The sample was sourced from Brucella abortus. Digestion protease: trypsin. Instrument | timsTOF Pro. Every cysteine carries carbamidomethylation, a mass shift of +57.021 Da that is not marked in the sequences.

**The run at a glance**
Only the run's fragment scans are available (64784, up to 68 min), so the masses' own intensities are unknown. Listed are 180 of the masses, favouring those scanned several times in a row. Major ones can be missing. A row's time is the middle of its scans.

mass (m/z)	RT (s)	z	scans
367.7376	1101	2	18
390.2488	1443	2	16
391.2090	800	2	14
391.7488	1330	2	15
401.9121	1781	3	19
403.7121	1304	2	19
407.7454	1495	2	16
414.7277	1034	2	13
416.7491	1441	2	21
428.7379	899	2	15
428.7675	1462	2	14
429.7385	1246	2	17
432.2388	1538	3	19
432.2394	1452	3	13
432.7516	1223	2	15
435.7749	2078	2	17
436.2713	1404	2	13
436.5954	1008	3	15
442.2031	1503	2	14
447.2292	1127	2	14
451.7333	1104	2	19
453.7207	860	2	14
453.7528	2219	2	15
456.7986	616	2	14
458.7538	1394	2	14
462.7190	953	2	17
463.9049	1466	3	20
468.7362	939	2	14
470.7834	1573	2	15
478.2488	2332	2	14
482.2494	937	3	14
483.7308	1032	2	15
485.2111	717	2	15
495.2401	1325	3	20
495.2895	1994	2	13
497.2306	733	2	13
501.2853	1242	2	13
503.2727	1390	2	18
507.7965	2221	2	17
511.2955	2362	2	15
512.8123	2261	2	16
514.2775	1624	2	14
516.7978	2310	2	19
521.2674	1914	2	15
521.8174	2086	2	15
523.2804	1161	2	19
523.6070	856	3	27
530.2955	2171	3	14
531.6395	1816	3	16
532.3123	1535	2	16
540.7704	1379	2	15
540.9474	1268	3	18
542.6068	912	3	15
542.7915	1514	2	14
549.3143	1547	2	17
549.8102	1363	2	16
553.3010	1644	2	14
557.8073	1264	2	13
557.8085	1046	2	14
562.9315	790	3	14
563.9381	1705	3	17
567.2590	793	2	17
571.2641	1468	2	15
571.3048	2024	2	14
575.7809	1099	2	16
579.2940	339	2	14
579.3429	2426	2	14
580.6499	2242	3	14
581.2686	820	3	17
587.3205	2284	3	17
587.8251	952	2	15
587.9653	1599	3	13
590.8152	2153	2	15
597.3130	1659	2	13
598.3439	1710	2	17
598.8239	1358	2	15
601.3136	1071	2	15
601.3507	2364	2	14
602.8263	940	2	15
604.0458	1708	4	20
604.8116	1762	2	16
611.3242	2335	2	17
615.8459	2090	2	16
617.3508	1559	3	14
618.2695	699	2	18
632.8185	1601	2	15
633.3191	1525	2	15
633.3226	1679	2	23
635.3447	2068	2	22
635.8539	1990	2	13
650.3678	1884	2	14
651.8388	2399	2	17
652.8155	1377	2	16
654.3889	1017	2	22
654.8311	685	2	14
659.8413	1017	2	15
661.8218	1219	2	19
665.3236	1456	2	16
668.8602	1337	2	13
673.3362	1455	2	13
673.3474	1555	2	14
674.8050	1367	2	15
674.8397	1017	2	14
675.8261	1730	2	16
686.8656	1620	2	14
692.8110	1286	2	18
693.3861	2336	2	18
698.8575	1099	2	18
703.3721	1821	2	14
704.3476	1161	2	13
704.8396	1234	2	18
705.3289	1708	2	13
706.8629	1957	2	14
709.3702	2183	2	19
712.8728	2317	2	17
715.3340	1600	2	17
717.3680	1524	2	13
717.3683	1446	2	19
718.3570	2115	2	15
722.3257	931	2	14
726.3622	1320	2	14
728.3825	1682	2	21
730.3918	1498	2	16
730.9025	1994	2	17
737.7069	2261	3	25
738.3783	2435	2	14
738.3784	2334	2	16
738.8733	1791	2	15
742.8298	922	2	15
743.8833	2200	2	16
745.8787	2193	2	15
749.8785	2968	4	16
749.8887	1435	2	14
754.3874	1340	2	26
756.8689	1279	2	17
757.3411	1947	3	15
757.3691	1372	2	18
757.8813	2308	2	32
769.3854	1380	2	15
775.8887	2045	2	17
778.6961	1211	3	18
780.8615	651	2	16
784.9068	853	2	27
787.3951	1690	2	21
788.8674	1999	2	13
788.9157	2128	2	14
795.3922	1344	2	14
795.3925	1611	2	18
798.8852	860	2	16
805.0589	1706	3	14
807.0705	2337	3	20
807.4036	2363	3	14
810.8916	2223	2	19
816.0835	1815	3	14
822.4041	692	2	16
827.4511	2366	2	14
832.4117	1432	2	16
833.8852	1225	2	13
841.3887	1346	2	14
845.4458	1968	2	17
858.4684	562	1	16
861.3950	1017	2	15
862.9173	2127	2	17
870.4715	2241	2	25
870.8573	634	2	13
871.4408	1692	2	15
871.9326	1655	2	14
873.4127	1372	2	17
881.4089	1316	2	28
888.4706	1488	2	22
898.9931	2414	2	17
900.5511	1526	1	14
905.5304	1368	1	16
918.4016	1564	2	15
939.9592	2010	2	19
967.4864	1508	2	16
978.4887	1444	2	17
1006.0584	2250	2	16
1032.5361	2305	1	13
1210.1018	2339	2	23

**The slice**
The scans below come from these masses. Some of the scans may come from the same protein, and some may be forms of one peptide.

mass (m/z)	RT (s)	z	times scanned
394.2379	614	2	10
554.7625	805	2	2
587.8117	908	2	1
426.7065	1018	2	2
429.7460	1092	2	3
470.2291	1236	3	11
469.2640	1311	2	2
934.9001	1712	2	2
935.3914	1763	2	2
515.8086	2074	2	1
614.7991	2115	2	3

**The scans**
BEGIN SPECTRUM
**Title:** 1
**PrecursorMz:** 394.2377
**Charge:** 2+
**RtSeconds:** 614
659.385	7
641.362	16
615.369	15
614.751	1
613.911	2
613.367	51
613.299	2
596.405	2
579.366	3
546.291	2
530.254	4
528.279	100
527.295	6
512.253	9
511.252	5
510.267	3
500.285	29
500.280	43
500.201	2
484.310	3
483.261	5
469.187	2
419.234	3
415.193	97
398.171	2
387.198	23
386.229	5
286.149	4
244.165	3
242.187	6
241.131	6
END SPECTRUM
Peptide call: unknown

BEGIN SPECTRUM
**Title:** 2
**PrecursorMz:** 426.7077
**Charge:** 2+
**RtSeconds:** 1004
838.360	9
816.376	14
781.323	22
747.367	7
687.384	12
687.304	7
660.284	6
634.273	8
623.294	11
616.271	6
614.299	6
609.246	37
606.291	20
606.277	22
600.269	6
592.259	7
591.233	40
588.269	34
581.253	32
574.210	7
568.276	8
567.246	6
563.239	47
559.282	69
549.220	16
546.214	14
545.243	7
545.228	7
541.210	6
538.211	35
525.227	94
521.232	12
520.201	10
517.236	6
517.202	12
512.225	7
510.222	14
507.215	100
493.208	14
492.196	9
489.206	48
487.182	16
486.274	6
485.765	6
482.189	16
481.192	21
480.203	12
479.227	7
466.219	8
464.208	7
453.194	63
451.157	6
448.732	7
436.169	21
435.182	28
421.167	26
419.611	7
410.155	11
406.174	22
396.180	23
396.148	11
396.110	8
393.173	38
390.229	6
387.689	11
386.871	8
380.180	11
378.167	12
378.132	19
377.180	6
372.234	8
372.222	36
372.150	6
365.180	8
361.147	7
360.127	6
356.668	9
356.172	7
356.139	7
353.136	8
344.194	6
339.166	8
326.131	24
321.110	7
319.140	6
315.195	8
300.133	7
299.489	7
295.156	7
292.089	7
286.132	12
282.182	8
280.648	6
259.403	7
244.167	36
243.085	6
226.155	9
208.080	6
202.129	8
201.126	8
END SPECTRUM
Peptide call: no peptide assigned

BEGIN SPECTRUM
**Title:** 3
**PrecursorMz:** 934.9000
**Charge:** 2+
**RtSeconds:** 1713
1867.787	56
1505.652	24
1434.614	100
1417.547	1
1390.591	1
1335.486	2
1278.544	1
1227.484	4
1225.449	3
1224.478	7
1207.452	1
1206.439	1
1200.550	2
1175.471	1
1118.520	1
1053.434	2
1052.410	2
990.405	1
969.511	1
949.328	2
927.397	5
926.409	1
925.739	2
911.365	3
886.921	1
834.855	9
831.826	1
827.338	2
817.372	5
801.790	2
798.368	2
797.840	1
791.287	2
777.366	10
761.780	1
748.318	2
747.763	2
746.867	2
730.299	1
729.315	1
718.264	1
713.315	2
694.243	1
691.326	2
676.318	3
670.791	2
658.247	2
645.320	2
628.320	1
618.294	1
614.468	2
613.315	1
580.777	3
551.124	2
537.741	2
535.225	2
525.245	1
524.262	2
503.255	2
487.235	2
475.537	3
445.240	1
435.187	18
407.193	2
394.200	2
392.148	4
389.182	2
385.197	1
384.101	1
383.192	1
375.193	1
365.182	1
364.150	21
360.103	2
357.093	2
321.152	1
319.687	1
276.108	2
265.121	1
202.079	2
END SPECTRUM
Peptide call: AEYAPLGDCDTCNGLGR (fairly high)
Source protein: Outer surface protein (BruAb1_1674, Q57BJ1)
Ions assigned: [(676.318, "y6"), (777.366, "y7"), (1052.410, "y9"), (1224.478, "y11"), (1434.614, "y13"), (1505.652, "y14"), (834.855, "y15^2"), (364.150, "b3"), (435.187, "b4"), (645.320, "b6"), (817.372, "b8"), (1206.439, "y11-H2O"), (1207.452, "y11-NH3"), (1175.471, "b11-H2O"), (1335.486, "b12-H2O"), (407.193, "a4"), (383.192, "internal PLGD"), (658.247, "internal PLGDCD")]

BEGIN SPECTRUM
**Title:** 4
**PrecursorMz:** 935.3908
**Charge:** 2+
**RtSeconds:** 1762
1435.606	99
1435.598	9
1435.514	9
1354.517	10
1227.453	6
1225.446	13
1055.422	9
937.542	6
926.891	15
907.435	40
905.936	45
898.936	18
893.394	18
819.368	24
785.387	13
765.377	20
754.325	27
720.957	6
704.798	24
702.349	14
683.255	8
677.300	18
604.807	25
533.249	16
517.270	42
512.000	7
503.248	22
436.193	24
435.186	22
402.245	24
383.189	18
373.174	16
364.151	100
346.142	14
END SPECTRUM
Against scan 3, this peptide measures about 0.98 Da heavier. Recurring here: scan 3's b3 and b4. Moved by the same mass: that scan's y6 to 677.300, y11 to 1225.446, y13 to 1435.598.
Peptide call: AEYAPLGDCDTCN[Deamidated]GLGR (high)
Source protein: Outer surface protein (BruAb1_1674, Q57BJ1)
Ions assigned: [(402.245, "y4"), (517.270, "y5"), (677.300, "y6"), (893.394, "y8"), (1225.446, "y11"), (1435.598, "y13"), (364.151, "b3"), (435.186, "b4"), (702.349, "b7"), (346.142, "b3-H2O"), (926.891, "precursor-NH3^2"), (383.189, "internal PLGD")]

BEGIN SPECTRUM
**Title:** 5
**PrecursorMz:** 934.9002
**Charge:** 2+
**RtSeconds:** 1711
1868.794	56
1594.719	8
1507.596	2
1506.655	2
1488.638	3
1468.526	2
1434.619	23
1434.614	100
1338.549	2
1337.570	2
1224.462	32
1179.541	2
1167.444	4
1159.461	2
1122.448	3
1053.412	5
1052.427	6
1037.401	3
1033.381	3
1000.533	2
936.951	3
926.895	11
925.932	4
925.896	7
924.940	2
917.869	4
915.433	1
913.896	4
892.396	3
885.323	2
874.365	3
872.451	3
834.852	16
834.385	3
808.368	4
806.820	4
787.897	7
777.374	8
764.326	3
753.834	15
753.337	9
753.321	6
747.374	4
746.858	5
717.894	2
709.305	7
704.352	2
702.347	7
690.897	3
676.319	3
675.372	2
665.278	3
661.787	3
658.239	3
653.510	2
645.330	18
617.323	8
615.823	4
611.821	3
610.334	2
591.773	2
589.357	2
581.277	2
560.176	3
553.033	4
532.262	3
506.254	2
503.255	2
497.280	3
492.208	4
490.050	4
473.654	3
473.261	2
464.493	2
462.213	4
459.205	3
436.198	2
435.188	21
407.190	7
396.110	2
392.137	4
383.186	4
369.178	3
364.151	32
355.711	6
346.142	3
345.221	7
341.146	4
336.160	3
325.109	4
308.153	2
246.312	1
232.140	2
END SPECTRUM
The same precursor as scan 3 and at about the same time. Recurring here: scan 3's b4, b6, y6, y7, y9, y11, y13 and y15^2.
Peptide call: AEYAPLGDCDTCNGLGR (high)
Source protein: Outer surface protein (BruAb1_1674, Q57BJ1)
Ions assigned: [(232.140, "y2"), (345.221, "y3"), (676.319, "y6"), (777.374, "y7"), (892.396, "y8"), (1052.427, "y9"), (1167.444, "y10"), (1224.462, "y11"), (1337.570, "y12"), (1434.614, "y13"), (753.321, "y14^2"), (834.852, "y15^2"), (364.151, "b3"), (435.188, "b4"), (645.330, "b6"), (702.347, "b7"), (709.305, "y13-NH3^2"), (1488.638, "y14-NH3"), (346.142, "b3-H2O"), (336.160, "a3"), (407.190, "a4"), (925.896, "precursor-H2O^2"), (1868.794, "precursor")]

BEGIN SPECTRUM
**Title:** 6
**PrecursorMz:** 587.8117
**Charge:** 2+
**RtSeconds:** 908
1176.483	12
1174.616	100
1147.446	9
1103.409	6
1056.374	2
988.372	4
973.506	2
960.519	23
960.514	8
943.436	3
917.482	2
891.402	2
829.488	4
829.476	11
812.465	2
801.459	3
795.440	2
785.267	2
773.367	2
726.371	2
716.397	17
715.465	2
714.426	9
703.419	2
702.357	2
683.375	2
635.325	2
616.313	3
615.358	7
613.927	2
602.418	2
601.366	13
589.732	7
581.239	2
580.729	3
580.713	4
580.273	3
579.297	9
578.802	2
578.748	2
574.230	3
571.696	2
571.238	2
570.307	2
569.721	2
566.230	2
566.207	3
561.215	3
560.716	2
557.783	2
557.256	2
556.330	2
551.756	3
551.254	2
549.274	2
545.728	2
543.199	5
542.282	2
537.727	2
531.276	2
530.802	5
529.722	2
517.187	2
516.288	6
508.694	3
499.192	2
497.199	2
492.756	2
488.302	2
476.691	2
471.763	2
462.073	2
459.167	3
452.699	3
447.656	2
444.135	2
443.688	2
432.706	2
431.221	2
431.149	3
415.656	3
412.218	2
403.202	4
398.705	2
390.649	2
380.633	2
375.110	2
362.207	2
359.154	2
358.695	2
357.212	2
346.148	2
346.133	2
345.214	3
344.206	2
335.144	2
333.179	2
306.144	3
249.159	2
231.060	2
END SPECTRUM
Peptide call: DVMLDKQPTK (high)
Source protein: Hypothetical D-beta-hydroxybutyrate dehydrogenase (BruAb1_1762, Q57BA4)
Ions assigned: [(345.214, "y3"), (601.366, "y5"), (716.397, "y6"), (358.695, "y6^2"), (829.476, "y7"), (960.519, "y8"), (346.148, "b3"), (702.357, "b6"), (812.465, "y7-NH3"), (471.763, "y8-H2O^2"), (578.802, "precursor-H2O^2"), (579.297, "precursor-NH3^2"), (1174.616, "precursor"), (357.212, "internal LDK")]

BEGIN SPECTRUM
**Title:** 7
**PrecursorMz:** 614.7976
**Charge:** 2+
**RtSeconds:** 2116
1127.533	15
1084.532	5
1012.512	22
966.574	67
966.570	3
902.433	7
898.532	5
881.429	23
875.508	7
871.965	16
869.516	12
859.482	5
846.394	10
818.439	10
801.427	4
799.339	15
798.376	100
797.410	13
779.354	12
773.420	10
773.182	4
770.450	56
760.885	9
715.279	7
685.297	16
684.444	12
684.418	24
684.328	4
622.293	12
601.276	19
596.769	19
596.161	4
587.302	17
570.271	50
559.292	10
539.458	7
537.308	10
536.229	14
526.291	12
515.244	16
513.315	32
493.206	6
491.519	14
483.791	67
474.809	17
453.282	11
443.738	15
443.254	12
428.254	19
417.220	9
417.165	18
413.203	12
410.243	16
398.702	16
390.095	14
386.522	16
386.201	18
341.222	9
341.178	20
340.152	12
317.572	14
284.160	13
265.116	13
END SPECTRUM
Peptide call: TDLTLDYMTR (high)
Source protein: Outer surface protein (BruAb1_1674, Q57BJ1)
Ions assigned: [(570.271, "y4"), (685.297, "y5"), (798.376, "y6"), (1012.512, "y8"), (1127.533, "y9"), (881.429, "y7-H2O"), (413.203, "b4-H2O"), (526.291, "b5-H2O")]

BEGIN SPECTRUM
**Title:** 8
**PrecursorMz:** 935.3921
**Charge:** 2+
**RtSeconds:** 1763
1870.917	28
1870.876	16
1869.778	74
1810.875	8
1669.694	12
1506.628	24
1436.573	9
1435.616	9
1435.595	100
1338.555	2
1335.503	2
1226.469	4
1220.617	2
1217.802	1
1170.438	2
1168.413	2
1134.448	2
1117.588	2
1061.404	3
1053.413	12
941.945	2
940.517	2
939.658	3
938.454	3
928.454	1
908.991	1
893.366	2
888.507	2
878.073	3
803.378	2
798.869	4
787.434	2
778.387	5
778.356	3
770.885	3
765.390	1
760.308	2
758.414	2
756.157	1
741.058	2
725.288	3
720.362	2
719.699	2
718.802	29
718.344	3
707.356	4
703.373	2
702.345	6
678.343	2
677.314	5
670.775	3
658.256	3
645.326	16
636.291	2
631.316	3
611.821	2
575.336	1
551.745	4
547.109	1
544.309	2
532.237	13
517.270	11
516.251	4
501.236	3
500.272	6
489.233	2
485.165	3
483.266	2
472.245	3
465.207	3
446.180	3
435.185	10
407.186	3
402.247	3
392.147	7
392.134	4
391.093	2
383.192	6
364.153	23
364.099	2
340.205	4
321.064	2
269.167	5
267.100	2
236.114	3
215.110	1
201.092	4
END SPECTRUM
Same precursor as scan 4 and at about the same time. Shared peaks include scan 4's b3, b4, b7, y4, y5, y6 and y13.
Peptide call: AEYAPLGDCDTCN[Deamidated]GLGR (high)
Source protein: Outer surface protein (BruAb1_1674, Q57BJ1)
Ions assigned: [(402.247, "y4"), (517.270, "y5"), (677.314, "y6"), (778.356, "y7"), (893.366, "y8"), (1053.413, "y9"), (1168.413, "y10"), (1338.555, "y12"), (1435.595, "y13"), (1506.628, "y14"), (1669.694, "y15"), (364.153, "b3"), (435.185, "b4"), (532.237, "b5"), (645.326, "b6"), (702.345, "b7"), (215.110, "y2-NH3"), (1335.503, "b12-H2O"), (1869.778, "precursor"), (383.192, "internal PLGD"), (391.093, "internal DCD")]

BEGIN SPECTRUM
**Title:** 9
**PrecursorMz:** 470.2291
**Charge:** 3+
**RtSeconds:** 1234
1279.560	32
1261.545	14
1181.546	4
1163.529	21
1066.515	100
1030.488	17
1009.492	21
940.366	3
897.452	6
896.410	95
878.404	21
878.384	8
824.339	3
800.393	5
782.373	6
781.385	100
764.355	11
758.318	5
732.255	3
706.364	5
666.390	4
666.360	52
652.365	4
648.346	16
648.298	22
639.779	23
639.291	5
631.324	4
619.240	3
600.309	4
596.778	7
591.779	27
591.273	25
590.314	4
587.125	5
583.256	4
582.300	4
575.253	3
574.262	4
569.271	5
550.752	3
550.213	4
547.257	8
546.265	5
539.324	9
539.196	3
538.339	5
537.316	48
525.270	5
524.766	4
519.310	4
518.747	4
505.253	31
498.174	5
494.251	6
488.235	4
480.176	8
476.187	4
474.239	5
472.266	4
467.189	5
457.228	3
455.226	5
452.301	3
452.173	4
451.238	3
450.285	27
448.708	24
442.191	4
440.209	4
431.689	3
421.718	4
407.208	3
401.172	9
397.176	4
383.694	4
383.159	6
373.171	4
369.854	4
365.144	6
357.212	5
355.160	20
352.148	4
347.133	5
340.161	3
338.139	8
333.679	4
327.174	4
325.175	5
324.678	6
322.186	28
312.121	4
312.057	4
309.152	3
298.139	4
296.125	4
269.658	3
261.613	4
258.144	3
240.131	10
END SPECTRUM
Peptide call: unknown

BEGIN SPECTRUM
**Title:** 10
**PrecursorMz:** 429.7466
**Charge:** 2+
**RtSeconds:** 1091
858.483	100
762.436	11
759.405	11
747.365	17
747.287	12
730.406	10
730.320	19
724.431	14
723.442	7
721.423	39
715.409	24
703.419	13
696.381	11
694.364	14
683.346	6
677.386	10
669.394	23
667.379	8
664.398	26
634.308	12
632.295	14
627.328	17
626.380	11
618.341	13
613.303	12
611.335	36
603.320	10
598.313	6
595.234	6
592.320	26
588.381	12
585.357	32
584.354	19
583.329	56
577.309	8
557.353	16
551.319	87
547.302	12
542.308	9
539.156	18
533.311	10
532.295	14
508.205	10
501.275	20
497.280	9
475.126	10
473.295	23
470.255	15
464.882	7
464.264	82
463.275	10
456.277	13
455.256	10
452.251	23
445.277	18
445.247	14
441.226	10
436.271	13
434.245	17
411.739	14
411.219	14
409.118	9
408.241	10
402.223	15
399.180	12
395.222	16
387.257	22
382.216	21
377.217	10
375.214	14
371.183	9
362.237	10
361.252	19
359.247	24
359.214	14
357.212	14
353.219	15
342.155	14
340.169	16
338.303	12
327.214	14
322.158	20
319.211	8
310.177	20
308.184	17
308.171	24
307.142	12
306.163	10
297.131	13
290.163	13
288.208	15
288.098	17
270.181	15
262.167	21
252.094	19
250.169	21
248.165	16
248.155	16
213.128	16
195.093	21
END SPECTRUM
Peptide call: HGIVGFTK (high)
Source protein: Hypothetical D-beta-hydroxybutyrate dehydrogenase (BruAb1_1762, Q57BA4)
Ions assigned: [(248.165, "y2"), (395.222, "y3"), (452.251, "y4"), (551.319, "y5"), (664.398, "y6"), (721.423, "y7"), (308.171, "b3"), (464.264, "b5"), (611.335, "b6"), (306.163, "b6^2"), (377.217, "y3-H2O"), (434.245, "y4-H2O"), (533.311, "y5-H2O"), (703.419, "y7-H2O"), (290.163, "b3-H2O"), (694.364, "b7-H2O"), (858.483, "precursor"), (270.181, "internal GIV")]

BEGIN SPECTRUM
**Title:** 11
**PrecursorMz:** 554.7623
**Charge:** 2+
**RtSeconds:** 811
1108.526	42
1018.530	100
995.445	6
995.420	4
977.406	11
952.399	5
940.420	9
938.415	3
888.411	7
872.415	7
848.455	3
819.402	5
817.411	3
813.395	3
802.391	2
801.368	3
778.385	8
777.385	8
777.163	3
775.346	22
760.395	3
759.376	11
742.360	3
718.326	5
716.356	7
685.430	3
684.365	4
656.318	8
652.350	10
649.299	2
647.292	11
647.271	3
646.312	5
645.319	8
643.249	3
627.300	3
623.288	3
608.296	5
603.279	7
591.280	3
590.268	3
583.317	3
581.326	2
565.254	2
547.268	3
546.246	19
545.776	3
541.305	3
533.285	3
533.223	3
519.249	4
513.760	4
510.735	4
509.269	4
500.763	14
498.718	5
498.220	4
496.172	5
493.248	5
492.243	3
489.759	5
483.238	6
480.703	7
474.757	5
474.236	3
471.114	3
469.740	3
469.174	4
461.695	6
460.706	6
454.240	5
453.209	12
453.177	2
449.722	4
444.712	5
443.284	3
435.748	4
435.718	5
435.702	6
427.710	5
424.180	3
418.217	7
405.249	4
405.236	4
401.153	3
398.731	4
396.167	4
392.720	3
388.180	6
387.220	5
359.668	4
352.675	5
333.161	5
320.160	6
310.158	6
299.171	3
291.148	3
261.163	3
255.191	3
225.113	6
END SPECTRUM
Peptide call: LGYGAGHYDR (high)
Source protein: 5-formyltetrahydrofolate cyclo-ligase (BruAb1_1708, Q57BF7)
Ions assigned: [(453.209, "y3"), (590.268, "y4"), (647.292, "y5"), (718.326, "y6"), (359.668, "y6^2"), (775.346, "y7"), (388.180, "y7^2"), (938.415, "y8"), (995.445, "y9"), (498.220, "y9^2"), (519.249, "b6"), (656.318, "b7"), (460.706, "y8-H2O^2"), (977.406, "y9-H2O"), (801.368, "b8-H2O"), (546.246, "precursor-NH3^2")]

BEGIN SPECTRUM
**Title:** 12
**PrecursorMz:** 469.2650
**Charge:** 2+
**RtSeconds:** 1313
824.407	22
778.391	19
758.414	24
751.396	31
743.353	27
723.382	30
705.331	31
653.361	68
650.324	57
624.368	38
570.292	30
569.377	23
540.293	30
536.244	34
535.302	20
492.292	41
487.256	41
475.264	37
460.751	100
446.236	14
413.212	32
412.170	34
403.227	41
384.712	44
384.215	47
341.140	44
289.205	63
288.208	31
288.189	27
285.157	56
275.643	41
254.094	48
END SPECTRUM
Peptide call: GLNIHDIR (high)
Source protein: Outer surface protein (BruAb1_1674, Q57BJ1)
Ions assigned: [(288.208, "y2"), (403.227, "y3"), (540.293, "y4"), (653.361, "y5"), (384.215, "y6^2"), (285.157, "b3"), (535.302, "b5"), (650.324, "b6"), (460.751, "precursor-NH3^2")]

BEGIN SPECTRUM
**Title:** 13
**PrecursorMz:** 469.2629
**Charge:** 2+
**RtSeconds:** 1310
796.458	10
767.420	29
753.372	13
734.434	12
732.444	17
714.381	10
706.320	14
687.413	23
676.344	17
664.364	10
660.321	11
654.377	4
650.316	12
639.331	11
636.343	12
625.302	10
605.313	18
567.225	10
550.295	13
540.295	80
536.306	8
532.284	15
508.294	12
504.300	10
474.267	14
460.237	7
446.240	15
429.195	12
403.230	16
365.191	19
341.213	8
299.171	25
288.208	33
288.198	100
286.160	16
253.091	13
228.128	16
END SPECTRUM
The same precursor as scan 12 and at about the same time. Recurring here: scan 12's b6, y2, y3 and y4.
Peptide call: GLNIHDIR (fairly high)
Source protein: Outer surface protein (BruAb1_1674, Q57BJ1)
Ions assigned: [(288.208, "y2"), (403.230, "y3"), (540.295, "y4"), (767.420, "y6"), (650.316, "b6"), (636.343, "y5-NH3")]

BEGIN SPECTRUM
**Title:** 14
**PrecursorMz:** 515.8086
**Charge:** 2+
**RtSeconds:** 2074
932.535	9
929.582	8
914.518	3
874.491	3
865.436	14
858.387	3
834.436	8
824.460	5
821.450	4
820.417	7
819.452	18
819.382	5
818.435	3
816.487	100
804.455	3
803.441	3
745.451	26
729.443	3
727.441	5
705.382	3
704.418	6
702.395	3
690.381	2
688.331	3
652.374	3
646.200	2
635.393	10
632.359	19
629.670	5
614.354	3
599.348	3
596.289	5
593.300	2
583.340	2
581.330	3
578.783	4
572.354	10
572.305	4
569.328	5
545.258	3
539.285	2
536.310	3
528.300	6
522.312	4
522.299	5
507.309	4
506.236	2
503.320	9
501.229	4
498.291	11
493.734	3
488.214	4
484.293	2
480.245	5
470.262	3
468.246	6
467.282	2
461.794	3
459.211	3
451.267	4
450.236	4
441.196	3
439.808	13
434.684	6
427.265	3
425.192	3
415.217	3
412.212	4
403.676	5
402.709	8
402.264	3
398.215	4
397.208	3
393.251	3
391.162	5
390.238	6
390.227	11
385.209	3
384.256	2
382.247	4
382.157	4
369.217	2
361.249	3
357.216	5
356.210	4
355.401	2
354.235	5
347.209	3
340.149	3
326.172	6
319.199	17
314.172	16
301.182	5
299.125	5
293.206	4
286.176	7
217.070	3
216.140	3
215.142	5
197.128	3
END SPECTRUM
Peptide call: TLALELATAK (high)
Source protein: Hypothetical D-beta-hydroxybutyrate dehydrogenase (BruAb1_1762, Q57BA4)
Ions assigned: [(319.199, "y3"), (390.238, "y4"), (503.320, "y5"), (632.359, "y6"), (745.451, "y7"), (816.487, "y8"), (929.582, "y9"), (215.142, "b2"), (286.176, "b3"), (528.300, "b5"), (301.182, "y3-H2O"), (614.354, "y6-H2O"), (727.441, "y7-H2O"), (197.128, "b2-H2O"), (314.172, "internal ALE"), (357.216, "internal LATA"), (415.217, "internal ELAT")]
Looks chimeric with: VLDELTLTK (2+, m/z 516.30): y3 361.249, y6 704.418, y7 819.452, y8 932.535

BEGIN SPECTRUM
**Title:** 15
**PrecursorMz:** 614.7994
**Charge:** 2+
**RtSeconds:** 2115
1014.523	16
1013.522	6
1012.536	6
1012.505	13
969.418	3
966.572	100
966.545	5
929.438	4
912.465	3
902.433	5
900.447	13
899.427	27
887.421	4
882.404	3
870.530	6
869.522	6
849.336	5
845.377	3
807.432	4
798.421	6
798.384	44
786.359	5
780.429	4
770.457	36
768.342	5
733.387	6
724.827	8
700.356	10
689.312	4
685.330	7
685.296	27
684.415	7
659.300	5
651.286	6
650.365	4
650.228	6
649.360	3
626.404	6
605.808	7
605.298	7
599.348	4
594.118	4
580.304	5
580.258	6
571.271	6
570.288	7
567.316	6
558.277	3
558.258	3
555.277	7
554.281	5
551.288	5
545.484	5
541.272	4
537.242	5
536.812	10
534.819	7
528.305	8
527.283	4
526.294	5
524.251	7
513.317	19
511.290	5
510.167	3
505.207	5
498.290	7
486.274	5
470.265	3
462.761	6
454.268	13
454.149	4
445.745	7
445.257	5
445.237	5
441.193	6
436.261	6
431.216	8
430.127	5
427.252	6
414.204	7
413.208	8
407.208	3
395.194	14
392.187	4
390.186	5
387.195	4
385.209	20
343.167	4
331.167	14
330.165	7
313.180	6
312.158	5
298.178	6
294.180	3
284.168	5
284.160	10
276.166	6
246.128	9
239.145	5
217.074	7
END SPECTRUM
The same precursor as scan 7 and at about the same time. Recurring here: that scan's y5, y6 and y8.
Peptide call: TDLTLDYMTR (high)
Source protein: Outer surface protein (BruAb1_1674, Q57BJ1)
Ions assigned: [(276.166, "y2"), (407.208, "y3"), (685.296, "y5"), (798.384, "y6"), (899.427, "y7"), (1012.505, "y8"), (330.165, "b3"), (431.216, "b4"), (390.186, "y3-NH3"), (882.404, "y7-NH3"), (555.277, "y9-H2O^2"), (312.158, "b3-H2O"), (413.208, "b4-H2O"), (526.294, "b5-H2O")]

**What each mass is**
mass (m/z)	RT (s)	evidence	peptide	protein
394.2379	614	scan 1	unknown	-
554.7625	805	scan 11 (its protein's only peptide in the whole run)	LGYGAGHYDR	5-formyltetrahydrofolate cyclo-ligase (Q57BF7) (rests on one peptide)
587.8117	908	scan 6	DVMLDKQPTK	Hypothetical D-beta-hydroxybutyrate dehydrogenase (Q57BA4)
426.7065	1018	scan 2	unknown	-
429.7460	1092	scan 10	HGIVGFTK	Hypothetical D-beta-hydroxybutyrate dehydrogenase (Q57BA4)
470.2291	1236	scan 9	unknown	-
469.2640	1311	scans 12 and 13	GLNIHDIR	Outer surface protein (Q57BJ1)
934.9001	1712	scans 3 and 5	AEYAPLGDCDTCNGLGR	Outer surface protein (Q57BJ1)
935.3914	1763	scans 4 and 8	AEYAPLGDCDTCN[Deamidated]GLGR	Outer surface protein (Q57BJ1)
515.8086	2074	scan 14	TLALELATAK	Hypothetical D-beta-hydroxybutyrate dehydrogenase (Q57BA4)
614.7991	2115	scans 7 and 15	TDLTLDYMTR	Outer surface protein (Q57BJ1)

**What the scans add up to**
- Scans 3, 4, 5, 7, 8, 12, 13 and 15: 3 peptides of Outer surface protein (BruAb1_1674, Q57BJ1). These scans cover residues 62-78, 107-116 and 242-249 of its 274 residues.
- Scans 6, 10 and 14: 3 peptides of Hypothetical D-beta-hydroxybutyrate dehydrogenase (BruAb1_1762, Q57BA4). These scans cover residues 163-180 and 217-226 of its 263 residues.